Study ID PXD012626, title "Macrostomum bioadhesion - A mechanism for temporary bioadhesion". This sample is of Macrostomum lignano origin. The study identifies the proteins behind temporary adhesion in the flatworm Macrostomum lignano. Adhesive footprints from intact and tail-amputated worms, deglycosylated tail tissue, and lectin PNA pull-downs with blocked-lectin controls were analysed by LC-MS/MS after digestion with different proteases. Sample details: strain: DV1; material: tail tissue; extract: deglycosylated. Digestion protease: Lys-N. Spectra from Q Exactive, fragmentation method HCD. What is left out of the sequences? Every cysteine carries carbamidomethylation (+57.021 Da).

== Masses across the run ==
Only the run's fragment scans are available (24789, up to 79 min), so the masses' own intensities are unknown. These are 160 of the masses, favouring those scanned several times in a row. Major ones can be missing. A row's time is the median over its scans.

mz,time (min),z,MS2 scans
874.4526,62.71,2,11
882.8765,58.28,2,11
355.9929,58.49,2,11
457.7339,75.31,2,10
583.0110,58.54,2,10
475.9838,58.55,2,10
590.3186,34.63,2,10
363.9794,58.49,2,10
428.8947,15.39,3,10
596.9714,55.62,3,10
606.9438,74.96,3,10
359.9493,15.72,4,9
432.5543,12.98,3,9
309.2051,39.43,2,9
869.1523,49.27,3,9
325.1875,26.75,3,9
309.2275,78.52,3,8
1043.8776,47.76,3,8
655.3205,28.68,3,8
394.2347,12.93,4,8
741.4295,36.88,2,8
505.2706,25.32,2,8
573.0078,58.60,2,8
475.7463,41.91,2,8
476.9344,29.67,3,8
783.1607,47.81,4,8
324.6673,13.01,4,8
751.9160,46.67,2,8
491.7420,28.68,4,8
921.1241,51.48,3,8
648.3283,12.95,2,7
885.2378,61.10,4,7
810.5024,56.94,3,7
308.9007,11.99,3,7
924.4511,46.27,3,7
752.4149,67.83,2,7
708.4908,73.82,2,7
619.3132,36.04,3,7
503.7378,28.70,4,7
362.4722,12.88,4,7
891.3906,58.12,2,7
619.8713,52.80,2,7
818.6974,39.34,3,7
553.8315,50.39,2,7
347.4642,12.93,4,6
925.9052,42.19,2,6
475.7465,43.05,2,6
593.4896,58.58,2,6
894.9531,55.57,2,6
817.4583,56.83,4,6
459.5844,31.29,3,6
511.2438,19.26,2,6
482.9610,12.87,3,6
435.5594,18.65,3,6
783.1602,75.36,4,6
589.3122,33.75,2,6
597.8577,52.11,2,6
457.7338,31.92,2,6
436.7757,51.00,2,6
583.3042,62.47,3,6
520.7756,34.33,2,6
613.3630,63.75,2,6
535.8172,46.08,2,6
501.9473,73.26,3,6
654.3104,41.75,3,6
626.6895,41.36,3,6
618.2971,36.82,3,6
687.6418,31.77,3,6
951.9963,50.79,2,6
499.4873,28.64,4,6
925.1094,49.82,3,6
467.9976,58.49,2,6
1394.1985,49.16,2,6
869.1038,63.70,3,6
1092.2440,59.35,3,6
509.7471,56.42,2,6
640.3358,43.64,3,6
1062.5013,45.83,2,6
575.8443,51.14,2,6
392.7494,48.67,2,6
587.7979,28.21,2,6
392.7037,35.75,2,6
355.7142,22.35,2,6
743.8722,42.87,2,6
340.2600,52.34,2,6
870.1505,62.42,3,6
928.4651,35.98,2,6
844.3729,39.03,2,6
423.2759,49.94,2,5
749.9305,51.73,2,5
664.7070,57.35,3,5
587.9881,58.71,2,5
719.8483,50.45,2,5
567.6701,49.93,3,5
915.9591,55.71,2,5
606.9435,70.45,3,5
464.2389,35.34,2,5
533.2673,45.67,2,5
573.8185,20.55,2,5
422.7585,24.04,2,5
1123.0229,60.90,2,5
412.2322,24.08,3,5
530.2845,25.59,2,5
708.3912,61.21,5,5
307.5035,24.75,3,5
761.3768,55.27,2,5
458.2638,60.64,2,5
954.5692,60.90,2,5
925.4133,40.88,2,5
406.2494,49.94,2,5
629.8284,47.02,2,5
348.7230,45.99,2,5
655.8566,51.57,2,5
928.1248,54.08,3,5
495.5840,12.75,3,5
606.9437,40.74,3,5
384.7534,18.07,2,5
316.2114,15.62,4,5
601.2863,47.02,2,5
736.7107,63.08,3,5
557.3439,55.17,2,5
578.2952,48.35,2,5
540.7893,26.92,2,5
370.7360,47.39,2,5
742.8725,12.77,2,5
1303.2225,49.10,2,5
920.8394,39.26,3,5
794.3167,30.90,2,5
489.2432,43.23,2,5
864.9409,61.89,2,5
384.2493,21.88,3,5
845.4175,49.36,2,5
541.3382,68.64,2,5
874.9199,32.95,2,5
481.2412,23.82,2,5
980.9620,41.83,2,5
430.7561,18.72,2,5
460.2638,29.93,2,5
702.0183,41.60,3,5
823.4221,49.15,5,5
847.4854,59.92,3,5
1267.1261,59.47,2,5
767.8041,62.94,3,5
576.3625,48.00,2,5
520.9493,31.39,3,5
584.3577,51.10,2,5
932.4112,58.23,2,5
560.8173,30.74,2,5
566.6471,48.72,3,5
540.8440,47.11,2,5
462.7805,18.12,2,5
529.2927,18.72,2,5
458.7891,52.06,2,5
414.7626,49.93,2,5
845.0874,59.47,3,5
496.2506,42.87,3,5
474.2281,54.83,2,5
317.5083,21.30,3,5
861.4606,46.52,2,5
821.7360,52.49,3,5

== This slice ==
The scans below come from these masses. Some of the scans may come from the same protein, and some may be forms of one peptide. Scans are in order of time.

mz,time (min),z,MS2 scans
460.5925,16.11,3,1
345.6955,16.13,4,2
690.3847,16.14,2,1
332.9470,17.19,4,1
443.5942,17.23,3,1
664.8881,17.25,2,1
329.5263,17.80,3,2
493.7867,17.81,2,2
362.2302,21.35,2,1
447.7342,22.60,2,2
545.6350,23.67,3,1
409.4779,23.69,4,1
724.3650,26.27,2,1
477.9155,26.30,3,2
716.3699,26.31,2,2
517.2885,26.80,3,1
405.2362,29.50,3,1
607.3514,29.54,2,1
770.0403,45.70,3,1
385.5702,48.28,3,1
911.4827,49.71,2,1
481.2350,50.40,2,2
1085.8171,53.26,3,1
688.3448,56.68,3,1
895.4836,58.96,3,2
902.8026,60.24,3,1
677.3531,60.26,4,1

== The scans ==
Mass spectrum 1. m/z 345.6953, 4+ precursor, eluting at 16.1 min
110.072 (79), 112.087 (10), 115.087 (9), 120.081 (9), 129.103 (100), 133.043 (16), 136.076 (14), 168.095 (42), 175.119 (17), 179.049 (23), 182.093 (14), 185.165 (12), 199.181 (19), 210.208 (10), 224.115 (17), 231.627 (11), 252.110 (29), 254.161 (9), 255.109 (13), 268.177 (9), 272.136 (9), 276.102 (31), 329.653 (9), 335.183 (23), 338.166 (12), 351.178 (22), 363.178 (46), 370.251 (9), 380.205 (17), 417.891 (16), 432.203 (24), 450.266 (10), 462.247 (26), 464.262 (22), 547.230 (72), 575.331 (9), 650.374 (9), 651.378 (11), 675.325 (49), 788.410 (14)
Sequence: KGGHVLIKDRPC [99%]
From: Eukaryotic translation initiation factor 5A (A0A1I8HX51)
Matched peaks: 110.07 [immonium H], 112.09 [immonium R-NH3], 133.04 [immonium C(cam)], 179.05 [y1], 182.09 [b4-NH3++], 231.63 [b5-NH3++], 252.11 [int GGH], 254.16 [int RP], 272.14 [int DR], 276.10 [y2], 329.65 [y5-NH3++], 338.17 [y5++], 351.18 [int GGHV], 363.18 [b4-NH3], 380.21 [b4], 417.89 [y11+++], 432.20 [y3], 462.25 [b5-NH3], 547.23 [y4], 575.33 [b6-NH3], 675.33 [y5], 788.41 [y6]

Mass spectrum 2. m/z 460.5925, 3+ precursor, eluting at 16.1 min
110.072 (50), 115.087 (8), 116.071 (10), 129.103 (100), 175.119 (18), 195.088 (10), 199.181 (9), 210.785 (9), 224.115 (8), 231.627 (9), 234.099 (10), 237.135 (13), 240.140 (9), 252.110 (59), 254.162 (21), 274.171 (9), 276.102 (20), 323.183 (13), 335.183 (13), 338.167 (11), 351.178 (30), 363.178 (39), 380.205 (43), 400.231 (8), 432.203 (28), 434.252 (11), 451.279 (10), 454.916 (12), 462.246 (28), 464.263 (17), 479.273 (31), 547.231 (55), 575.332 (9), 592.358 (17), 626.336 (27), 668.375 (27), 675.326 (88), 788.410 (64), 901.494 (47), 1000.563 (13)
The same neutral mass as scan 1, at another charge and at about the same time. Shared peaks include scan 1's b4, y2, y3, y4, y5, y5++ and y6.
Sequence: KGGHVLIKDRPC [99%]
From: Eukaryotic translation initiation factor 5A (A0A1I8HX51)
Matched peaks: 110.07 [immonium H], 195.09 [int GH], 231.63 [b5-NH3++], 237.14 [int HV], 240.14 [b5++], 252.11 [int GGH], 254.16 [int RP], 276.10 [y2], 338.17 [y5++], 351.18 [int GGHV], 363.18 [b4-NH3], 380.21 [b4], 400.23 [int KDR], 432.20 [y3], 451.28 [a5], 454.92 [parent-NH3+++], 462.25 [b5-NH3], 479.27 [b5], 547.23 [y4], 575.33 [b6-NH3], 592.36 [b6], 626.34 [y11++], 675.33 [y5], 788.41 [y6], 901.49 [y7], 1000.56 [y8]

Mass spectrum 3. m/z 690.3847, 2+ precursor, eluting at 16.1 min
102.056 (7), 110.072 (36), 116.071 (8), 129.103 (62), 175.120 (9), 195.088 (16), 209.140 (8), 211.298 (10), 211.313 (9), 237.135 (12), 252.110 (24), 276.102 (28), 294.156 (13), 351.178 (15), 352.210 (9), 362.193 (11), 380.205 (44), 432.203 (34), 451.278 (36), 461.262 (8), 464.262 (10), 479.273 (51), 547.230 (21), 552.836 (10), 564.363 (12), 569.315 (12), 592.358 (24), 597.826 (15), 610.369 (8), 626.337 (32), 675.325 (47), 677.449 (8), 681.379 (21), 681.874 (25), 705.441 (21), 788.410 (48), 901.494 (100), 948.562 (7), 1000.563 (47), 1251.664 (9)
Same neutral mass as scan 2, at another charge and at about the same time. The peaks in common include that scan's y2, y3, y4, y5, y6, y7, y8 and y11++.
Sequence: KGGHVLIKDRPC [99%]
From: Eukaryotic translation initiation factor 5A (A0A1I8HX51)
Matched peaks: 110.07 [immonium H], 195.09 [int GH], 209.14 [int HV-CO], 237.14 [int HV], 252.11 [int GGH], 276.10 [y2], 294.16 [int GHV], 351.18 [int GGHV], 352.21 [a4], 362.19 [b4-H2O], 380.21 [b4], 432.20 [y3], 451.28 [a5], 461.26 [b5-H2O], 479.27 [b5], 547.23 [y4], 552.84 [b10++], 564.36 [a6], 569.32 [y9++], 592.36 [b6], 597.83 [y10++], 626.34 [y11++], 675.33 [y5], 677.45 [a7], 681.38 [parent-H2O++], 681.87 [parent-NH3++], 705.44 [b7], 788.41 [y6], 901.49 [y7], 948.56 [b9], 1000.56 [y8], 1251.66 [y11]

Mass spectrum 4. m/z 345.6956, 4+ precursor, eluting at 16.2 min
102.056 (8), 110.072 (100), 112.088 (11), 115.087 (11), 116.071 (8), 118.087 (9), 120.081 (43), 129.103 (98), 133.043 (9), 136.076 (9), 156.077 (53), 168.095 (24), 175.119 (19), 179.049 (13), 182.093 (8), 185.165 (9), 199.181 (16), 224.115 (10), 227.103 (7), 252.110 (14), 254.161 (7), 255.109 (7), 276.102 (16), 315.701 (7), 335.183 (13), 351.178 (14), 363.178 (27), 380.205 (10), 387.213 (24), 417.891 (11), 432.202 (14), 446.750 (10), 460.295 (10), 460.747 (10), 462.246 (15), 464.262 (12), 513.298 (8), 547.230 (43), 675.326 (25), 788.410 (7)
The same precursor as scan 1 and at about the same time. The peaks in common include that scan's b4, y1, y2, y3, y4, y5, y6 and y11+++.
Sequence: KGGHVLIKDRPC [99%]
From: Eukaryotic translation initiation factor 5A (A0A1I8HX51)
Matched peaks: 110.07 [immonium H], 112.09 [immonium R-NH3], 133.04 [immonium C(cam)], 179.05 [y1], 182.09 [b4-NH3++], 252.11 [int GGH], 276.10 [y2], 351.18 [int GGHV], 363.18 [b4-NH3], 380.21 [b4], 417.89 [y11+++], 432.20 [y3], 462.25 [b5-NH3], 547.23 [y4], 675.33 [y5], 788.41 [y6]

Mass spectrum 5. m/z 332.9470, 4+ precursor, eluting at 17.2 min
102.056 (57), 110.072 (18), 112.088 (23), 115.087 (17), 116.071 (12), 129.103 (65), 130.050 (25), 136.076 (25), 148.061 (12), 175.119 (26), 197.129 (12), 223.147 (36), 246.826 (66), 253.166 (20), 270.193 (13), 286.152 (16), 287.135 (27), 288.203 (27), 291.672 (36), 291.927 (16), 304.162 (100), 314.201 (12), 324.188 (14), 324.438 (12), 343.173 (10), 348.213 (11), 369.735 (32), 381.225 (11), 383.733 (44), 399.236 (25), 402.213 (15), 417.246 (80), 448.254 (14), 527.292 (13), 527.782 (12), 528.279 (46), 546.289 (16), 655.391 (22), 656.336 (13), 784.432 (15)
Sequence: KKGERLAELRE [99%]
From: Polyadenylate-binding protein (A0A1I8J6W4)
Matched peaks: 102.06 [immonium E], 112.09 [immonium R-NH3], 129.10 [b2++], 130.05 [y1-H2O], 148.06 [y1], 270.19 [int RL], 286.15 [y2-H2O], 287.14 [y2-NH3], 291.67 [b5-NH3++], 304.16 [y2], 343.17 [int GER], 348.21 [b6-NH3++], 383.73 [b7-NH3++], 399.24 [y3-H2O], 417.25 [y3], 448.25 [b8-NH3++], 527.78 [y9-H2O++], 528.28 [y4-H2O], 546.29 [y4]

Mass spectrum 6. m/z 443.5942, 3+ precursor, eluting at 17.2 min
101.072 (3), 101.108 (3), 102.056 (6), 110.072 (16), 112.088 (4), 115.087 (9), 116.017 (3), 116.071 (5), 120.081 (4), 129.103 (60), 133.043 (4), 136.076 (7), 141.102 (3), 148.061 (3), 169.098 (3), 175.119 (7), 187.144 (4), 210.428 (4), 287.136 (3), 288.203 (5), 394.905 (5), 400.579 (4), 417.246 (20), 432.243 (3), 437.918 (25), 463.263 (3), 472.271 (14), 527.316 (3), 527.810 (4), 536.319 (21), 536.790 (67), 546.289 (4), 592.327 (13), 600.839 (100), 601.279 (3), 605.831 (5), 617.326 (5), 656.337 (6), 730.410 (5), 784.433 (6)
Same neutral mass as scan 5, in a different charge state and at about the same time. The peaks in common include scan 5's b2++, y1, y3 and y4.
Sequence: KKGERLAELRE [99%]
From: Polyadenylate-binding protein (A0A1I8J6W4)
Matched peaks: 101.11 [a1], 102.06 [immonium E], 112.09 [immonium R-NH3], 129.10 [b2++], 148.06 [y1], 287.14 [y2-NH3], 417.25 [y3], 437.92 [parent-NH3+++], 536.79 [y9++], 546.29 [y4], 592.33 [y10-NH3++], 600.84 [y10++], 617.33 [y5], 730.41 [y6]

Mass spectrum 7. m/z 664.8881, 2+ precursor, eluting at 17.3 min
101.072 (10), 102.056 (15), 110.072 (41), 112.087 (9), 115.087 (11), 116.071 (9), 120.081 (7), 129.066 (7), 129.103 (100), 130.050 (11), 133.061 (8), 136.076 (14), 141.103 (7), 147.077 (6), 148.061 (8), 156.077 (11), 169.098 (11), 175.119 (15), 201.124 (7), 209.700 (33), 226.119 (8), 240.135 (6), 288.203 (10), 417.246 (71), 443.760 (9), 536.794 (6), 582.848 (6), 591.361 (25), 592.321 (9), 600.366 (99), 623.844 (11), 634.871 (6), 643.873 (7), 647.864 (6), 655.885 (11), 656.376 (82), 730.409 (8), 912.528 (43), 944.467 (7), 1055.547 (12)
Same neutral mass as scan 6, at another charge and at about the same time. Recurring here: that scan's y1, y3, y6 and y9++.
Sequence: KKGERLAELRE [99%]
From: Polyadenylate-binding protein (A0A1I8J6W4)
Matched peaks: 102.06 [immonium E], 112.09 [immonium R-NH3], 130.05 [y1-H2O], 148.06 [y1], 417.25 [y3], 443.76 [y7++], 536.79 [y9++], 582.85 [b10-NH3++], 591.36 [b10++], 592.32 [y10-NH3++], 655.89 [parent-H2O++], 656.38 [parent-NH3++], 730.41 [y6], 912.53 [b8], 1055.55 [y9-NH3]

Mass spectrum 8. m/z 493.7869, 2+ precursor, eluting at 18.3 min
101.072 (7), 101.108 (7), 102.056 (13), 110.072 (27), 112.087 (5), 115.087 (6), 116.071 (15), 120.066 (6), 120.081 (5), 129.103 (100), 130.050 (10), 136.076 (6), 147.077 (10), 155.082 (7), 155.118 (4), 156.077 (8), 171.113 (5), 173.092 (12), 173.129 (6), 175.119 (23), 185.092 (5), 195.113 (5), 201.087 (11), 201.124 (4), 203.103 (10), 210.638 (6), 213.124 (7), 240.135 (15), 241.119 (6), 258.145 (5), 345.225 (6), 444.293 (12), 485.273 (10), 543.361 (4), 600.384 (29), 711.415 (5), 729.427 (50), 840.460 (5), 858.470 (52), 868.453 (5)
Sequence: KEEGVVAVR [99%]
From: Eukaryotic translation initiation factor 5A (A0A1I8HX51)
Matched peaks: 101.11 [a1], 102.06 [immonium E], 112.09 [immonium R-NH3], 171.11 [int VA], 175.12 [y1], 240.14 [b2-H2O], 241.12 [b2-NH3], 258.15 [b2], 345.23 [y3], 444.29 [y4], 485.27 [parent-NH3++], 543.36 [y5], 600.38 [y6], 711.42 [y7-H2O], 729.43 [y7], 840.46 [y8-H2O], 858.47 [y8]

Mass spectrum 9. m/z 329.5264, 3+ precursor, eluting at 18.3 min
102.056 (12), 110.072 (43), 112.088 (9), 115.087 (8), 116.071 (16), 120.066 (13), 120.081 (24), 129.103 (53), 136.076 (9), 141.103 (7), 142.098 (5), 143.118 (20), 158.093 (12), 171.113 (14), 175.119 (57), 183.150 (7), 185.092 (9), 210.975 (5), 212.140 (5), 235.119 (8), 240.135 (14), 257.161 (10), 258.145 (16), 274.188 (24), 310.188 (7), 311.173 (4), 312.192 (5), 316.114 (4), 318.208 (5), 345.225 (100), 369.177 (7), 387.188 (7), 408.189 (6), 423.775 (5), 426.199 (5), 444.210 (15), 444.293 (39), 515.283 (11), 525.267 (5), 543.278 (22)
The same neutral mass as scan 8, at another charge and at about the same time. Recurring here: that scan's b2, y1, y3 and y4.
Sequence: KEEGVVAVR [99%]
From: Eukaryotic translation initiation factor 5A (A0A1I8HX51)
Matched peaks: 102.06 [immonium E], 112.09 [immonium R-NH3], 143.12 [int VA-CO], 158.09 [y1-NH3], 171.11 [int VA], 175.12 [y1], 185.09 [b3-H2O++], 240.14 [b2-H2O], 257.16 [y2-NH3], 258.15 [b2], 274.19 [y2], 316.11 [int EEG], 345.23 [y3], 369.18 [b3-H2O], 387.19 [b3], 426.20 [b4-H2O], 444.21 [b4], 444.29 [y4], 515.28 [a5], 525.27 [b5-H2O], 543.28 [b5]

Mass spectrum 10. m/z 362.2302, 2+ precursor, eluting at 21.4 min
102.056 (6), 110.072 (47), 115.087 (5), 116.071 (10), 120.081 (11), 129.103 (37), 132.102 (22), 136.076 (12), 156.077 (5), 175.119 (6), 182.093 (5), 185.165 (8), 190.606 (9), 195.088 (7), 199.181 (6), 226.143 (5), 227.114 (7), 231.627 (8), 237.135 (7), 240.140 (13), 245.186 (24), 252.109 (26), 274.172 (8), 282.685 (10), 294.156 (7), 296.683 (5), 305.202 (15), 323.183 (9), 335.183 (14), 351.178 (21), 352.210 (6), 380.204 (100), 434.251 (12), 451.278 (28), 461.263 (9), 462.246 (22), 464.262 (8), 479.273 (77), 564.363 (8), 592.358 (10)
Against scan 3, the neutral mass is about 656.31 Da lighter. Shared peaks include that scan's b4, b5 and b6. Moved by the same mass: scan 3's y6 to 132.10 (y1 here), y7 to 245.19 (y2 here).
Sequence: KGGHVLI [95%]
From: Eukaryotic translation initiation factor 5A (A0A1I8HX51)
Matched peaks: 110.07 [immonium H], 132.10 [y1], 182.09 [b4-NH3++], 190.61 [b4++], 195.09 [int GH], 231.63 [b5-NH3++], 237.14 [int HV], 240.14 [b5++], 245.19 [y2], 252.11 [int GGH], 294.16 [int GHV], 296.68 [b6++], 351.18 [int GGHV], 352.21 [a4], 380.20 [b4], 451.28 [a5], 461.26 [b5-H2O], 462.25 [b5-NH3], 479.27 [b5], 564.36 [a6], 592.36 [b6]

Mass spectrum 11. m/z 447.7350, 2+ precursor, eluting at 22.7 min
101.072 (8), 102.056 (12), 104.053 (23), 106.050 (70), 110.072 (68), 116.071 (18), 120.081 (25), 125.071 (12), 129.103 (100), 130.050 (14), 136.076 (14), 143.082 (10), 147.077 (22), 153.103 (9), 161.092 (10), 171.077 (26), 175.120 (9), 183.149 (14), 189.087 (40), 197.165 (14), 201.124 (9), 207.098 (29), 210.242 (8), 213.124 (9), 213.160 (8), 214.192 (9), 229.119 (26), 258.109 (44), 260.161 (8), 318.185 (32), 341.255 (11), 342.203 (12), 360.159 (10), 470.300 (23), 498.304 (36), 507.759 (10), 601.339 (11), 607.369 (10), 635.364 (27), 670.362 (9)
Sequence: KIVEMSTS [99%]
From: Eukaryotic translation initiation factor 5A (A0A1I8HX51)
Matched peaks: 102.06 [immonium E], 104.05 [immonium M], 106.05 [y1], 189.09 [y2-H2O], 207.10 [y2], 214.19 [a2], 341.26 [b3], 342.20 [int IVE], 360.16 [int VEM], 470.30 [b4], 601.34 [b5], 670.36 [b6-H2O]

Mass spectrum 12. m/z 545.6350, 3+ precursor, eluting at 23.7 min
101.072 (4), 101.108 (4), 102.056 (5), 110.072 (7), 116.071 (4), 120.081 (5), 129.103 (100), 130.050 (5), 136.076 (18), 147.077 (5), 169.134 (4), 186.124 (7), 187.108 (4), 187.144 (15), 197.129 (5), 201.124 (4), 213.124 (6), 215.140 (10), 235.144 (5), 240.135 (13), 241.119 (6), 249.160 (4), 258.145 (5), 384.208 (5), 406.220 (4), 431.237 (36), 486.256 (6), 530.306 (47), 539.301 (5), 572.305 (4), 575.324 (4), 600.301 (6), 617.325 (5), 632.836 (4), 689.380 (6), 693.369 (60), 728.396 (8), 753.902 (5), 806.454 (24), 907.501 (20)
Sequence: KELDGGKTLYVGRAQ [99%]
From: Polyadenylate-binding protein (A0A1I8J6W4)
Matched peaks: 101.07 [immonium Q], 101.11 [a1], 102.06 [immonium E], 130.05 [y1-NH3], 136.08 [immonium Y], 147.08 [y1], 186.12 [int GK], 187.14 [int TL-CO], 197.13 [int TL-H2O], 215.14 [int TL], 240.14 [b2-H2O], 241.12 [b2-NH3], 258.15 [b2], 406.22 [b8-H2O++], 431.24 [y4], 486.26 [b4], 530.31 [y5], 572.31 [a6], 575.32 [y11++], 600.30 [b6], 632.84 [y12++], 689.38 [y13++], 693.37 [y6], 728.40 [b7], 753.90 [y14++], 806.45 [y7], 907.50 [y8]

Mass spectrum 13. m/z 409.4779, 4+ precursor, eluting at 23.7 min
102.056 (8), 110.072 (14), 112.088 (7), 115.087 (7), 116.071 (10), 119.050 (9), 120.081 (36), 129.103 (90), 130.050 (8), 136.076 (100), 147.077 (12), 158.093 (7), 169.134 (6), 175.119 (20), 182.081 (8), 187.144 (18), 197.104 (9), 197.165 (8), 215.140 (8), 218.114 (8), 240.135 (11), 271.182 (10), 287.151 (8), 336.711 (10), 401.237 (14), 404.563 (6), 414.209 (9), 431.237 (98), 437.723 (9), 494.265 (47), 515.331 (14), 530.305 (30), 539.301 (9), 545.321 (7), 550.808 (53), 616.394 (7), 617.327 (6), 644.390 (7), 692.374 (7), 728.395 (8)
The same neutral mass as scan 12, at another charge and at about the same time. Shared peaks include scan 12's b7, y1, y4 and y5.
Sequence: KELDGGKTLYVGRAQ [90%]
From: Polyadenylate-binding protein (A0A1I8J6W4)
Matched peaks: 102.06 [immonium E], 112.09 [immonium R-NH3], 130.05 [y1-NH3], 136.08 [immonium Y], 147.08 [y1], 218.11 [y2], 240.14 [b2-H2O], 414.21 [y4-NH3], 431.24 [y4], 530.31 [y5], 728.40 [b7]

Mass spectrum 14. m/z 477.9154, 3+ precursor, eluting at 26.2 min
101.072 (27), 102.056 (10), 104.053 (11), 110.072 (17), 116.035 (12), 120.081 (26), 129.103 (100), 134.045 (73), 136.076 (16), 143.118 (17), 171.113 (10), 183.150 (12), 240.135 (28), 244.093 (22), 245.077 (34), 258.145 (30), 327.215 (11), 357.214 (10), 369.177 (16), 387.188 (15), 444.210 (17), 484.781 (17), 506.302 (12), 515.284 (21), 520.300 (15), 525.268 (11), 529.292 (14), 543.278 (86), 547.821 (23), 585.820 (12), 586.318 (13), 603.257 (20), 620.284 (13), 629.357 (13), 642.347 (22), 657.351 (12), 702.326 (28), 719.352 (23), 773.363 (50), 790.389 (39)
Compared with scan 8, the neutral mass is about 445.17 Da heavier. Shared peaks include that scan's b2. Shifted by that mass: that scan's y1 to 620.28 (y5 here), y3 to 790.39 (y7 here).
Sequence: KEEGVVAVRAMQD [99%]
From: Eukaryotic translation initiation factor 5A (A0A1I8HX51)
Matched peaks: 101.07 [immonium Q], 102.06 [immonium E], 104.05 [immonium M], 116.04 [y1-H2O], 134.05 [y1], 143.12 [int VA-CO], 171.11 [int VA], 240.14 [b2-H2O], 244.09 [y2-H2O], 245.08 [y2-NH3], 258.15 [b2], 327.22 [int AVR], 369.18 [b3-H2O], 387.19 [b3], 444.21 [b4], 484.78 [b9++], 515.28 [a5], 520.30 [b10++], 525.27 [b5-H2O], 543.28 [b5], 585.82 [b11++], 586.32 [b11++ 13C], 603.26 [y5-NH3], 620.28 [y5], 642.35 [b6], 702.33 [y6-NH3], 719.35 [y6], 773.36 [y7-NH3], 790.39 [y7]

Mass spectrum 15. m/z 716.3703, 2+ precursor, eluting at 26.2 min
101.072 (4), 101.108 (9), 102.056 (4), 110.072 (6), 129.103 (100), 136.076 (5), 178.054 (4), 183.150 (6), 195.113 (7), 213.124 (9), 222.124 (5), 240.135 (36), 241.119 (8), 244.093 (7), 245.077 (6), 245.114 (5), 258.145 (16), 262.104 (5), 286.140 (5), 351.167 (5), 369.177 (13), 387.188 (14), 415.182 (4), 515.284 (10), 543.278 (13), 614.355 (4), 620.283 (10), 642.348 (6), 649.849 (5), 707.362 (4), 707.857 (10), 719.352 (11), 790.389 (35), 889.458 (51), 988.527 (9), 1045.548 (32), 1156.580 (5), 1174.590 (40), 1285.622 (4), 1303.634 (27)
Same neutral mass as scan 14, in a different charge state and at about the same time. Shared peaks include scan 14's b2, b3, b5, b6, y5, y6 and y7.
Sequence: KEEGVVAVRAMQD [99%]
From: Eukaryotic translation initiation factor 5A (A0A1I8HX51)
Matched peaks: 101.07 [immonium Q], 101.11 [a1], 102.06 [immonium E], 240.14 [b2-H2O], 241.12 [b2-NH3], 244.09 [y2-H2O], 245.08 [y2-NH3], 258.15 [b2], 262.10 [y2], 286.14 [int EGV], 369.18 [b3-H2O], 387.19 [b3], 415.18 [int EEGV], 515.28 [a5], 543.28 [b5], 614.36 [a6], 620.28 [y5], 642.35 [b6], 649.85 [b12++], 707.36 [parent-H2O++], 707.86 [parent-NH3++], 719.35 [y6], 790.39 [y7], 889.46 [y8], 988.53 [y9], 1045.55 [y10], 1156.58 [y11-H2O], 1174.59 [y11], 1285.62 [y12-H2O], 1303.63 [y12]

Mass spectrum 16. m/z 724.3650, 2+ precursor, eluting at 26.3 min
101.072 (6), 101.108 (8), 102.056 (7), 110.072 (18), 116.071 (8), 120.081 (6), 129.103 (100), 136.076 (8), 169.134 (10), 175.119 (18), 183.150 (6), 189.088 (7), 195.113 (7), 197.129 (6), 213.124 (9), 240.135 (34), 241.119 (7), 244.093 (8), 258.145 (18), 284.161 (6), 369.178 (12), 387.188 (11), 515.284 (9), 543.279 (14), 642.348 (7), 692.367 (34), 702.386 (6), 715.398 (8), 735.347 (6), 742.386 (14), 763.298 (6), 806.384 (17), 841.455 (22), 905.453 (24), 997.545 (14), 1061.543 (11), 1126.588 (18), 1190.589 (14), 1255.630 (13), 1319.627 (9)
Relative to scan 15, the neutral mass is about 15.99 Da heavier. Recurring here: that scan's b2, b3, b5 and b6. Shifted by that mass: that scan's y6 to 735.35, y7 to 806.38, y8 to 905.45, y10 to 1061.54, y11 to 1190.59.
Sequence: KEEGVVAVRAM(ox)QD [99%]
From: Eukaryotic translation initiation factor 5A (A0A1I8HX51)
Matched peaks: 101.07 [immonium Q], 101.11 [a1], 102.06 [immonium E], 240.14 [b2-H2O], 241.12 [b2-NH3], 244.09 [y2-H2O], 258.15 [b2], 369.18 [b3-H2O], 387.19 [b3], 515.28 [a5], 543.28 [b5], 642.35 [b6], 692.37 [parent-CH4SO++], 735.35 [y6], 742.39 [y7-CH4SO], 806.38 [y7], 841.46 [y8-CH4SO], 905.45 [y8], 997.55 [y10-CH4SO], 1061.54 [y10], 1126.59 [y11-CH4SO], 1190.59 [y11], 1255.63 [y12-CH4SO], 1319.63 [y12]

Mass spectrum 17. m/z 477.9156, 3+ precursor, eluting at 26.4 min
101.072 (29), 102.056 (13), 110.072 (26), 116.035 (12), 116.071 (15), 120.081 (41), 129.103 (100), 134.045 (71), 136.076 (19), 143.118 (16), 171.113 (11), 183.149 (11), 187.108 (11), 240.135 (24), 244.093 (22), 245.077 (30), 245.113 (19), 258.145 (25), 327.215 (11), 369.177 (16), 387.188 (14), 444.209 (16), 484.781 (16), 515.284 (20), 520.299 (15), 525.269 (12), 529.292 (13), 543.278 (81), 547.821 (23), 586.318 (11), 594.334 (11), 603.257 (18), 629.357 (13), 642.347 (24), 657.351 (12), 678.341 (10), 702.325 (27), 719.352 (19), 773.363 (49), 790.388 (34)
Same precursor as scan 14 and at about the same time. Recurring here: scan 14's b4, b5, b6, b9++, b10++, y1, y6 and y7.
Sequence: KEEGVVAVRAMQD [99%]
From: Eukaryotic translation initiation factor 5A (A0A1I8HX51)
Matched peaks: 101.07 [immonium Q], 102.06 [immonium E], 116.04 [y1-H2O], 134.05 [y1], 143.12 [int VA-CO], 171.11 [int VA], 240.14 [b2-H2O], 244.09 [y2-H2O], 245.08 [y2-NH3], 258.15 [b2], 327.22 [int AVR], 369.18 [b3-H2O], 387.19 [b3], 444.21 [b4], 484.78 [b9++], 515.28 [a5], 520.30 [b10++], 525.27 [b5-H2O], 543.28 [b5], 603.26 [y5-NH3], 642.35 [b6], 702.33 [y6-NH3], 719.35 [y6], 773.36 [y7-NH3], 790.39 [y7]

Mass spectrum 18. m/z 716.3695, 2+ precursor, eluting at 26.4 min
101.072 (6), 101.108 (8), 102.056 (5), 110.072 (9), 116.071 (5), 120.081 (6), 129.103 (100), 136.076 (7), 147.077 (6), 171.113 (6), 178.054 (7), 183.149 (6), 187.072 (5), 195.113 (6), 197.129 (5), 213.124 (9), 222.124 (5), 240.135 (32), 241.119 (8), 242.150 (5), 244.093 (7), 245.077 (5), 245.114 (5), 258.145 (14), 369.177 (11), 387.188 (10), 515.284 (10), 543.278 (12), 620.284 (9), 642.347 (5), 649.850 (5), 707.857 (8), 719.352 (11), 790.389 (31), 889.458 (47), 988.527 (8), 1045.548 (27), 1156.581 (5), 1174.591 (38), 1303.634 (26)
The same neutral mass as scan 14, in a different charge state and at about the same time. The peaks in common include scan 14's b2, b3, b5, b6, y5, y6 and y7.
Sequence: KEEGVVAVRAMQD [99%]
From: Eukaryotic translation initiation factor 5A (A0A1I8HX51)
Matched peaks: 101.07 [immonium Q], 101.11 [a1], 102.06 [immonium E], 171.11 [int VA], 187.07 [int EG], 240.14 [b2-H2O], 241.12 [b2-NH3], 244.09 [y2-H2O], 245.08 [y2-NH3], 258.15 [b2], 369.18 [b3-H2O], 387.19 [b3], 515.28 [a5], 543.28 [b5], 620.28 [y5], 642.35 [b6], 649.85 [b12++], 707.86 [parent-NH3++], 719.35 [y6], 790.39 [y7], 889.46 [y8], 988.53 [y9], 1045.55 [y10], 1156.58 [y11-H2O], 1174.59 [y11], 1303.63 [y12]

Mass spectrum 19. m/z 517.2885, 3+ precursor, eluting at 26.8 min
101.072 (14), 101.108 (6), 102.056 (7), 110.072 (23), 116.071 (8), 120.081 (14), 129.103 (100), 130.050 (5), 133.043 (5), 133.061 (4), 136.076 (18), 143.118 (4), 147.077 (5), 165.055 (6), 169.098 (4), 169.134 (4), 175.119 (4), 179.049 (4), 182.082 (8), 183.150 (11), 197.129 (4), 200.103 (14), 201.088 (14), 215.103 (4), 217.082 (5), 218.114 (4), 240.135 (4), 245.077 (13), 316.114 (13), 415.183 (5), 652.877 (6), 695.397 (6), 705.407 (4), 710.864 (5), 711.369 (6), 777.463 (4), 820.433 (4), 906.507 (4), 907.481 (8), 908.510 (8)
Sequence: KVDEAVNVLRAHQA [90%]
From: Polyadenylate-binding protein (A0A1I8J6W4)
Matched peaks: 101.07 [immonium Q], 101.11 [a1], 102.06 [immonium E], 110.07 [immonium H], 200.10 [y2-H2O], 201.09 [y2-NH3], 218.11 [y2], 695.40 [y6], 711.37 [y13++], 908.51 [y8]

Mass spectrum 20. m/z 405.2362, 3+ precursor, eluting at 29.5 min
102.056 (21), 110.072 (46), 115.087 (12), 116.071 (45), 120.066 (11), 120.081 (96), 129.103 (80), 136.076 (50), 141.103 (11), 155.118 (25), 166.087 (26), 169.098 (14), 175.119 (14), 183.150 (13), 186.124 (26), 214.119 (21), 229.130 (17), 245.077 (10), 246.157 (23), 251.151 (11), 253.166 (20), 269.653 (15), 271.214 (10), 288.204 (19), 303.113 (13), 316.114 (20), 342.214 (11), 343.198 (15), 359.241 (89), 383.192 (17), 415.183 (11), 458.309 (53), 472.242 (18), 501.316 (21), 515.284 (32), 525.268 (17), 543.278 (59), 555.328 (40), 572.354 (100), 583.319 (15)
Sequence: KVDEAVNVLRA [99%]
From: Polyadenylate-binding protein (A0A1I8J6W4)
Matched peaks: 102.06 [immonium E], 229.13 [y2-NH3], 246.16 [y2], 316.11 [int DEA], 342.21 [y3-NH3], 343.20 [b3], 359.24 [y3], 415.18 [int VDEA], 458.31 [y4], 472.24 [b4], 515.28 [a5], 525.27 [b5-H2O], 543.28 [b5], 555.33 [y5-NH3], 572.35 [y5]

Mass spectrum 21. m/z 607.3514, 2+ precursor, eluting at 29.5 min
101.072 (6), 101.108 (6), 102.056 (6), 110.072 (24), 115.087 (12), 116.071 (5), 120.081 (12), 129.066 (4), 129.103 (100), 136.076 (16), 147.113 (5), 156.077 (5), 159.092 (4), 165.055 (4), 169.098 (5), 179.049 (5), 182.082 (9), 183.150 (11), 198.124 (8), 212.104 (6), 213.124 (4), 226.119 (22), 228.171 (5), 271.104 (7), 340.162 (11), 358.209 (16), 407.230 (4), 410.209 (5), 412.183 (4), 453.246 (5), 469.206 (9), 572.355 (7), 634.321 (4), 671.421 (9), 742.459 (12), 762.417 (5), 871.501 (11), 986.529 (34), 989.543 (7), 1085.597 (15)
Sequence: KVDEAVNVLRA [99%]
From: Polyadenylate-binding protein (A0A1I8J6W4)
Matched peaks: 101.11 [a1], 102.06 [immonium E], 228.17 [b2], 572.36 [y5], 671.42 [y6], 742.46 [y7], 871.50 [y8], 986.53 [y9], 1085.60 [y10]

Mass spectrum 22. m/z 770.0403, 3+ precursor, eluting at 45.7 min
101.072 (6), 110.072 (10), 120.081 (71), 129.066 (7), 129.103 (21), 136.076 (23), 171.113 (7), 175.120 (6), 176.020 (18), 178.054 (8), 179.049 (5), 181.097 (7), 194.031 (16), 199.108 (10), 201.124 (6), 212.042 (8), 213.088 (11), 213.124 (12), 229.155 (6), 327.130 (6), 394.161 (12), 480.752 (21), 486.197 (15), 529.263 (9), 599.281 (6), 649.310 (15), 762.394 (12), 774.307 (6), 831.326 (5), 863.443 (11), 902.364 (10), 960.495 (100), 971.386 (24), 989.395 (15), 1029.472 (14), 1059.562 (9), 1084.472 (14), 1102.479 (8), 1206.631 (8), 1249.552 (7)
Sequence: EYHSADAGASLFVPTICSNLR [99%]
From: Eukaryotic translation initiation factor 5A (A0A1I8HX51)
Matched peaks: 101.07 [int AG-CO], 110.07 [immonium H], 120.08 [immonium F], 129.07 [int AG], 136.08 [immonium Y], 171.11 [int PT-CO], 175.12 [y1], 181.10 [int PT-H2O], 199.11 [int PT], 201.12 [int SL], 480.75 [y8++], 486.20 [b10-H2O++], 649.31 [y5], 762.39 [y6], 774.31 [b7], 831.33 [b8], 863.44 [y7], 902.36 [b9], 960.50 [y8], 971.39 [b10-H2O], 989.40 [b10], 1059.56 [y9], 1084.47 [b11-H2O], 1102.48 [b11], 1206.63 [y10], 1249.55 [b12]

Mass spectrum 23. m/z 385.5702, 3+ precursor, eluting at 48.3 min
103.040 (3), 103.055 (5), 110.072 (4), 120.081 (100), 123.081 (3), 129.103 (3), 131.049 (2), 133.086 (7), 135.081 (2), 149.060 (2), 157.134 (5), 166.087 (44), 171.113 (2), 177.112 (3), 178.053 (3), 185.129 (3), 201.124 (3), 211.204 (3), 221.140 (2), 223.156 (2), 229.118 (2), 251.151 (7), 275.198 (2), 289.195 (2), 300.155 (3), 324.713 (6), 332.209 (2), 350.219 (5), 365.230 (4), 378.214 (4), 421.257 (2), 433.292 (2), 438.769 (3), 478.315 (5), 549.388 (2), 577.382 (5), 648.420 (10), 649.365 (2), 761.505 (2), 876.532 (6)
Sequence: KVHLVAIDIF [99%]
From: Eukaryotic translation initiation factor 5A (A0A1I8HX51)
Matched peaks: 110.07 [immonium H], 120.08 [immonium F], 157.13 [int AI-CO], 166.09 [y1], 171.11 [int VA], 185.13 [int AI], 201.12 [int ID-CO], 223.16 [int HL-CO], 229.12 [int ID], 251.15 [int HL], 289.20 [b5++], 300.16 [int AID], 324.71 [b6++], 350.22 [int VHL], 365.23 [b3], 421.26 [int HLVA], 438.77 [b8++], 478.32 [b4], 549.39 [a5], 577.38 [b5], 648.42 [b6], 761.51 [b7], 876.53 [b8]

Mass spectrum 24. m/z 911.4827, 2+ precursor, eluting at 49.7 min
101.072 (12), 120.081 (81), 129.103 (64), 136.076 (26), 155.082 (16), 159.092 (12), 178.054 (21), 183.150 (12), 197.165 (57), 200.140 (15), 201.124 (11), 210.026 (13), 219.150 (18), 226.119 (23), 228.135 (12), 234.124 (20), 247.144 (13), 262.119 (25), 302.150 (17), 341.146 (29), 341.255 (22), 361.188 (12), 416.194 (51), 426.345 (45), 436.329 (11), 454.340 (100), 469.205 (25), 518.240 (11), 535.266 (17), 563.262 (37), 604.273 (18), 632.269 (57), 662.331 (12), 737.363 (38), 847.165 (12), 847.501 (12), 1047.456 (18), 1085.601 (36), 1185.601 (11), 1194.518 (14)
Sequence: KVLIPQDQYPGFNFVG [60%]; or another sequence or form [40%]
From: KHDC4/BBP-like KH-domain type I domain-containing protein (BOX15_Mlig008563g5, A0A267FMW7), if the peptide is right
Matched peaks: 101.07 [immonium Q], 120.08 [immonium F], 136.08 [immonium Y], 302.15 [int PGF], 341.15 [int PQD], 341.26 [b3], 361.19 [int NFV], 416.19 [int PGFN], 426.35 [a4], 436.33 [b4-H2O], 454.34 [b4], 469.21 [int PQDQ], 563.26 [int PGFNF], 632.27 [int PQDQY], 662.33 [int PGFNFV], 737.36 [y7], 1085.60 [b9]

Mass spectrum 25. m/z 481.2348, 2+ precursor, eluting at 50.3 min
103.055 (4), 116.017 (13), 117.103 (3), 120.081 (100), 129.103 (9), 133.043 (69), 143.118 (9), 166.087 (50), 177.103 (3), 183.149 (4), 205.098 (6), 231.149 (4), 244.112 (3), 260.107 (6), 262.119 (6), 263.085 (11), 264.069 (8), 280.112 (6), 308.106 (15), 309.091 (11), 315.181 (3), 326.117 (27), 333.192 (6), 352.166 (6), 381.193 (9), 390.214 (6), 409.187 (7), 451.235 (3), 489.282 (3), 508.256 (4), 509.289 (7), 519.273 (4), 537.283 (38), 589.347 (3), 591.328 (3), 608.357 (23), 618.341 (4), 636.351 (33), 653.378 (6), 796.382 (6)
Sequence: KGFGFVCF [99%]
From: Polyadenylate-binding protein (A0A1I8J6W4)
Matched peaks: 120.08 [immonium F], 133.04 [immonium C(cam)], 166.09 [y1], 177.10 [int GF-CO], 205.10 [int GF], 260.11 [int VC], 262.12 [int GFG], 308.11 [y2-H2O], 315.18 [b3-H2O], 326.12 [y2], 333.19 [b3], 352.17 [int FGF], 390.21 [b4], 409.19 [int GFGF], 451.24 [int FGFV], 509.29 [a5], 519.27 [b5-H2O], 537.28 [b5], 608.36 [a6], 618.34 [b6-H2O], 636.35 [b6], 796.38 [b7]

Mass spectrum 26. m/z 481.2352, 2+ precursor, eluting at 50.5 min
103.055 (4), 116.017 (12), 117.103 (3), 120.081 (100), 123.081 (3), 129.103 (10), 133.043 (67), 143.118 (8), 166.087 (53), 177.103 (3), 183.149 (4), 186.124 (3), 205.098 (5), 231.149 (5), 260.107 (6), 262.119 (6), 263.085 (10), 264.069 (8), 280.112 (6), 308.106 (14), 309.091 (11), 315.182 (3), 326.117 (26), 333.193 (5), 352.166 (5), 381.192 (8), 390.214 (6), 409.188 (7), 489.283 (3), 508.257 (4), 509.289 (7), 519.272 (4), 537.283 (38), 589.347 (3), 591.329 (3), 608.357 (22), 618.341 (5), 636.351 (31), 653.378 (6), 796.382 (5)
The same precursor as scan 25 and at about the same time. Recurring here: scan 25's b3, b4, b5, b6, b7, y1 and y2.
Sequence: KGFGFVCF [99%]
From: Polyadenylate-binding protein (A0A1I8J6W4)
Matched peaks: 120.08 [immonium F], 133.04 [immonium C(cam)], 166.09 [y1], 177.10 [int GF-CO], 186.12 [b2], 205.10 [int GF], 260.11 [int VC], 262.12 [int GFG], 308.11 [y2-H2O], 315.18 [b3-H2O], 326.12 [y2], 333.19 [b3], 352.17 [int FGF], 390.21 [b4], 409.19 [int GFGF], 509.29 [a5], 519.27 [b5-H2O], 537.28 [b5], 608.36 [a6], 618.34 [b6-H2O], 636.35 [b6], 796.38 [b7]

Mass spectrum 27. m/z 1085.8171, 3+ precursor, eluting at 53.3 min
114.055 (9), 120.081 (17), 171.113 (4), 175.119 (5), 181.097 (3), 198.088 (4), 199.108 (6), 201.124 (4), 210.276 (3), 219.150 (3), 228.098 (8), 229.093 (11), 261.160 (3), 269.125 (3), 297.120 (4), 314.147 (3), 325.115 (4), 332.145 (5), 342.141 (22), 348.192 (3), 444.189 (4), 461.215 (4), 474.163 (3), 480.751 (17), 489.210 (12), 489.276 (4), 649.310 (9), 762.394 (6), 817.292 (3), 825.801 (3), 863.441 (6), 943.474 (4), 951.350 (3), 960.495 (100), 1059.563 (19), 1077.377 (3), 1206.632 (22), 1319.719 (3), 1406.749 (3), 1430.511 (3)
Compared with scan 22, the neutral mass is about 947.33 Da heavier. Shared peaks include that scan's y1, y5, y6, y7, y8, y8++, y9 and y10.
Sequence: (ac)-ANNFDDDNEYHSADAGASLFVPTICSNLR [99%]
From: Eukaryotic translation initiation factor 5A (A0A1I8HX51)
Matched peaks: 114.06 [b1], 120.08 [immonium F], 171.11 [int PT-CO], 175.12 [y1], 181.10 [int PT-H2O], 199.11 [int PT], 201.12 [int SL], 228.10 [b2], 229.09 [int NN], 261.16 [int LF], 314.15 [a3], 325.12 [b3-NH3], 342.14 [b3], 348.19 [int SLF], 461.22 [a4], 480.75 [y8++], 489.21 [b4], 489.28 [y4], 649.31 [y5], 762.39 [y6], 817.29 [b14-NH3++], 825.80 [b14++], 863.44 [y7], 943.47 [y8-NH3], 960.50 [y8], 1059.56 [y9], 1077.38 [b9], 1206.63 [y10], 1319.72 [y11], 1406.75 [y12]

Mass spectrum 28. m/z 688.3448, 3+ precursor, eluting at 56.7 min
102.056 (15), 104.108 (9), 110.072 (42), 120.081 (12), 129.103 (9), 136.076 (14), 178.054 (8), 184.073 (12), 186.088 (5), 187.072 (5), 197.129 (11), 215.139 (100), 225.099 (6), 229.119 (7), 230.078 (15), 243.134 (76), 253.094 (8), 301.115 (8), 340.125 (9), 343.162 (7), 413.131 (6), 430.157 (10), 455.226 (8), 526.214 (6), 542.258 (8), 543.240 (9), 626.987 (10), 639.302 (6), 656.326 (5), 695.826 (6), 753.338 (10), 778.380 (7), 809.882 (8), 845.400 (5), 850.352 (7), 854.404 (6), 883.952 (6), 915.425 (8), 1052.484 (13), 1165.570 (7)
Sequence: LEIDNAELLHMLESHDAL [90%]
From: Polyadenylate-binding protein (A0A1I8J6W4)
Matched peaks: 102.06 [immonium E], 110.07 [immonium H], 186.09 [int NA], 187.07 [int DA], 215.14 [a2], 225.10 [int SH], 229.12 [int ID], 230.08 [int DN], 243.13 [b2], 253.09 [int HD], 301.12 [int DNA], 340.13 [int SHD], 343.16 [int IDN], 430.16 [int DNAE], 455.23 [y4], 542.26 [y5], 639.30 [b6-NH3], 656.33 [b6], 845.40 [y15-H2O++], 854.40 [y15++], 915.43 [y8], 1052.48 [y9], 1165.57 [y10]

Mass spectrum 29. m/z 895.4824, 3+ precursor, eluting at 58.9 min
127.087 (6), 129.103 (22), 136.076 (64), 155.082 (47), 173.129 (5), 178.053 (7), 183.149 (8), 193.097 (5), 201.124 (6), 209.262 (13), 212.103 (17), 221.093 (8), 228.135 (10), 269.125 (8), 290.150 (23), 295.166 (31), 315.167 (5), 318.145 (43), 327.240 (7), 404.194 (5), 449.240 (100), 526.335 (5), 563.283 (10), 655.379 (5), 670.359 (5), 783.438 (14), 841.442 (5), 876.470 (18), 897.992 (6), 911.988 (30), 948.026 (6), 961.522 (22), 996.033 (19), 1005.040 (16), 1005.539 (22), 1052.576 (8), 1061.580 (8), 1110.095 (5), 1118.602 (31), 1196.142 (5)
Sequence: KVVQAEGEAEAARLIGEAVSLNPGYL [99%]
From: Prohibitin (A0A1I8IBA9)
Matched peaks: 127.09 [int PG-CO], 136.08 [immonium Y], 155.08 [int PG], 173.13 [int SL-CO], 193.10 [int GY-CO], 201.12 [int SL], 212.10 [int NP], 221.09 [int GY], 228.14 [int VQ], 269.13 [int NPG], 295.17 [y2], 315.17 [int SLN], 318.15 [int PGY], 327.24 [b3], 449.24 [y4], 526.34 [b5], 563.28 [y5], 655.38 [b6], 670.36 [b13++], 783.44 [b15++], 841.44 [b8], 876.47 [b17++], 911.99 [b18++], 961.52 [b19++], 996.03 [b20-H2O++], 1005.04 [b20++], 1005.54 [b20++ 13C], 1052.58 [b21-H2O++], 1061.58 [b21++], 1110.10 [b22-NH3++], 1118.60 [b22++]

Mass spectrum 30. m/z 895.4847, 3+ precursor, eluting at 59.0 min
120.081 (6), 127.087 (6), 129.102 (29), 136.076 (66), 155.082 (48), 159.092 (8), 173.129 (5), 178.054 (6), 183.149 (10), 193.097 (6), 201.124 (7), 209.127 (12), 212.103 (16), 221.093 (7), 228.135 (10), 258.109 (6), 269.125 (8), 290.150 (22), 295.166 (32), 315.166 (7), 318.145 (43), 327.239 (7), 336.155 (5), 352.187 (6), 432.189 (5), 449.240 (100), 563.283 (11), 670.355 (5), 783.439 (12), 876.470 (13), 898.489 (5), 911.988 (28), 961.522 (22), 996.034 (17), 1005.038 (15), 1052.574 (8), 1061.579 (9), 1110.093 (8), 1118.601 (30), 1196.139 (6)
Same precursor as scan 29 and at about the same time. Shared peaks include scan 29's b18++, b19++, b20++, b21++, b22++, y2, y4 and y5.
Sequence: KVVQAEGEAEAARLIGEAVSLNPGYL [90%]
From: Prohibitin (A0A1I8IBA9)
Matched peaks: 127.09 [int PG-CO], 136.08 [immonium Y], 155.08 [int PG], 173.13 [int SL-CO], 193.10 [int GY-CO], 201.12 [int SL], 212.10 [int NP], 221.09 [int GY], 228.14 [int VQ], 258.11 [int AEG], 269.13 [int NPG], 295.17 [y2], 315.17 [int SLN], 318.15 [int PGY], 327.24 [b3], 352.19 [y3], 432.19 [int NPGY], 449.24 [y4], 563.28 [y5], 670.36 [b13++], 783.44 [b15++], 876.47 [b17++], 911.99 [b18++], 961.52 [b19++], 996.03 [b20-H2O++], 1005.04 [b20++], 1052.57 [b21-H2O++], 1061.58 [b21++], 1110.09 [b22-NH3++], 1118.60 [b22++]

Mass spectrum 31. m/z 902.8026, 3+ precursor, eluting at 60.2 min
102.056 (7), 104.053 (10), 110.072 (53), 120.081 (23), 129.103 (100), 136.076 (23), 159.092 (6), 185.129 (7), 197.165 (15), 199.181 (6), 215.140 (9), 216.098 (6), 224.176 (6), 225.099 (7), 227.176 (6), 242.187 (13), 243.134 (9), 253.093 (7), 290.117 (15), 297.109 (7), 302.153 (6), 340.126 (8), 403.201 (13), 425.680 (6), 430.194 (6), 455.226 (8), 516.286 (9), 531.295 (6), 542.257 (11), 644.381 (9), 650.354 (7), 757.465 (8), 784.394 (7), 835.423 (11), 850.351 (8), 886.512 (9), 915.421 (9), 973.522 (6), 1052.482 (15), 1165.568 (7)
Relative to scan 28, the neutral mass is about 643.37 Da heavier. Recurring here: scan 28's y4, y5, y8, y9 and y10. Shifted by that mass: scan 28's b2 to 886.51 (b8 here).
Sequence: KITGMLLEIDNAELLHMLESHDAL [99%]
From: Polyadenylate-binding protein (A0A1I8J6W4)
Matched peaks: 102.06 [immonium E], 104.05 [immonium M], 110.07 [immonium H], 185.13 [y2-H2O], 224.18 [b2-H2O], 242.19 [b2], 290.12 [int TGM], 302.15 [int GML], 340.13 [int SHD], 403.20 [int ITGM], 455.23 [y4], 531.30 [b5], 542.26 [y5], 644.38 [b6], 650.35 [b12++], 757.47 [b7], 886.51 [b8], 915.42 [y8], 1052.48 [y9], 1165.57 [y10]

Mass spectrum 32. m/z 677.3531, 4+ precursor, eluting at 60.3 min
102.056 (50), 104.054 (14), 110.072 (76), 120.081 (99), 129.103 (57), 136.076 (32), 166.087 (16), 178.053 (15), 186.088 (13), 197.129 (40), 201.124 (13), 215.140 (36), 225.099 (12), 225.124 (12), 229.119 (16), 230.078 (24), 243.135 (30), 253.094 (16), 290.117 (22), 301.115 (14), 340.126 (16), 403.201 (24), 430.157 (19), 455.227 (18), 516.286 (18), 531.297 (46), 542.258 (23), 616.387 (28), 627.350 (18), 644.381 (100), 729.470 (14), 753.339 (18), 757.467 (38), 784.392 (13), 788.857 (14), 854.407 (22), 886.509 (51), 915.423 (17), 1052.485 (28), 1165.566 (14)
Same neutral mass as scan 31, at another charge and at about the same time. Shared peaks include scan 31's b6, b7, b8, y4, y5, y8, y9 and y10.
Sequence: KITGMLLEIDNAELLHMLESHDAL [90%]
From: Polyadenylate-binding protein (A0A1I8J6W4)
Matched peaks: 102.06 [immonium E], 104.05 [immonium M], 110.07 [immonium H], 186.09 [int NA], 197.13 [int IT-H2O], 201.12 [int ID-CO], 215.14 [int IT], 225.10 [int SH], 225.12 [int LE-H2O], 229.12 [int ID], 230.08 [int DN], 243.14 [int LE], 253.09 [int HD], 290.12 [int TGM], 301.12 [int DNA], 340.13 [int SHD], 403.20 [int ITGM], 430.16 [int DNAE], 455.23 [y4], 531.30 [b5], 542.26 [y5], 616.39 [a6], 627.35 [b6-NH3], 644.38 [b6], 729.47 [a7], 757.47 [b7], 784.39 [y7], 854.41 [y15++], 886.51 [b8], 915.42 [y8], 1052.49 [y9], 1165.57 [y10]

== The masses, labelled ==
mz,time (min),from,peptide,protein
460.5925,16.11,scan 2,KGGHVLIKDRPC,Eukaryotic translation initiation factor 5A (A0A1I8HX51)
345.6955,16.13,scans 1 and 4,KGGHVLIKDRPC,Eukaryotic translation initiation factor 5A (A0A1I8HX51)
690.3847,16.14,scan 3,KGGHVLIKDRPC,Eukaryotic translation initiation factor 5A (A0A1I8HX51)
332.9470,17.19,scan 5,KKGERLAELRE,Polyadenylate-binding protein (A0A1I8J6W4)
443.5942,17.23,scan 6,KKGERLAELRE,Polyadenylate-binding protein (A0A1I8J6W4)
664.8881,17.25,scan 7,KKGERLAELRE,Polyadenylate-binding protein (A0A1I8J6W4)
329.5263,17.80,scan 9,KEEGVVAVR,Eukaryotic translation initiation factor 5A (A0A1I8HX51)
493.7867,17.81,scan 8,KEEGVVAVR,Eukaryotic translation initiation factor 5A (A0A1I8HX51)
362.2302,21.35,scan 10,KGGHVLI,Eukaryotic translation initiation factor 5A (A0A1I8HX51)
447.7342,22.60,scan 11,KIVEMSTS,Eukaryotic translation initiation factor 5A (A0A1I8HX51)
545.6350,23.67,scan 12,KELDGGKTLYVGRAQ,Polyadenylate-binding protein (A0A1I8J6W4)
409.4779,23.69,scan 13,KELDGGKTLYVGRAQ,Polyadenylate-binding protein (A0A1I8J6W4)
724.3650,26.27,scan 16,KEEGVVAVRAM(ox)QD,Eukaryotic translation initiation factor 5A (A0A1I8HX51)
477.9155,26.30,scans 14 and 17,KEEGVVAVRAMQD,Eukaryotic translation initiation factor 5A (A0A1I8HX51)
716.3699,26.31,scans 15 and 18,KEEGVVAVRAMQD,Eukaryotic translation initiation factor 5A (A0A1I8HX51)
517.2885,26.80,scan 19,KVDEAVNVLRAHQA,Polyadenylate-binding protein (A0A1I8J6W4)
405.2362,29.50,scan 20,KVDEAVNVLRA,Polyadenylate-binding protein (A0A1I8J6W4)
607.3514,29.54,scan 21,KVDEAVNVLRA,Polyadenylate-binding protein (A0A1I8J6W4)
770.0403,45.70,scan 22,EYHSADAGASLFVPTICSNLR,Eukaryotic translation initiation factor 5A (A0A1I8HX51)
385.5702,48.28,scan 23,KVHLVAIDIF,Eukaryotic translation initiation factor 5A (A0A1I8HX51)
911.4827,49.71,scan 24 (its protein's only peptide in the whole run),KVLIPQDQYPGFNFVG (uncertain),"KHDC4/BBP-like KH-domain type I domain-containing protein (A0A267FMW7), if the peptide is right (rests on one peptide)"
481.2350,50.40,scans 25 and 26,KGFGFVCF,Polyadenylate-binding protein (A0A1I8J6W4)
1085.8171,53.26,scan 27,(ac)-ANNFDDDNEYHSADAGASLFVPTICSNLR,Eukaryotic translation initiation factor 5A (A0A1I8HX51)
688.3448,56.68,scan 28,LEIDNAELLHMLESHDAL,Polyadenylate-binding protein (A0A1I8J6W4)
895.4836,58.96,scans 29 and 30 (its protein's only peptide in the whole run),KVVQAEGEAEAARLIGEAVSLNPGYL,Prohibitin (A0A1I8IBA9) (rests on one peptide)
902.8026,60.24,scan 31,KITGMLLEIDNAELLHMLESHDAL,Polyadenylate-binding protein (A0A1I8J6W4)
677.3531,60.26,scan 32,KITGMLLEIDNAELLHMLESHDAL,Polyadenylate-binding protein (A0A1I8J6W4)

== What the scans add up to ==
- Scans 1, 2, 3, 4, 8, 9, 10, 11, 14, 15, 16, 17, 18, 22, 23 and 27: 8 peptides of Eukaryotic translation initiation factor 5A (A0A1I8HX51). These scans cover residues 2-50, 59-68 and 147-159 of its 163 residues.
- Scans 5, 6, 7, 12, 13, 19, 20, 21, 25, 26, 28, 31 and 32: 7 peptides of Polyadenylate-binding protein (A0A1I8J6W4). These scans cover residues 243-250, 266-291, 601-624 and 627-640 of its 655 residues.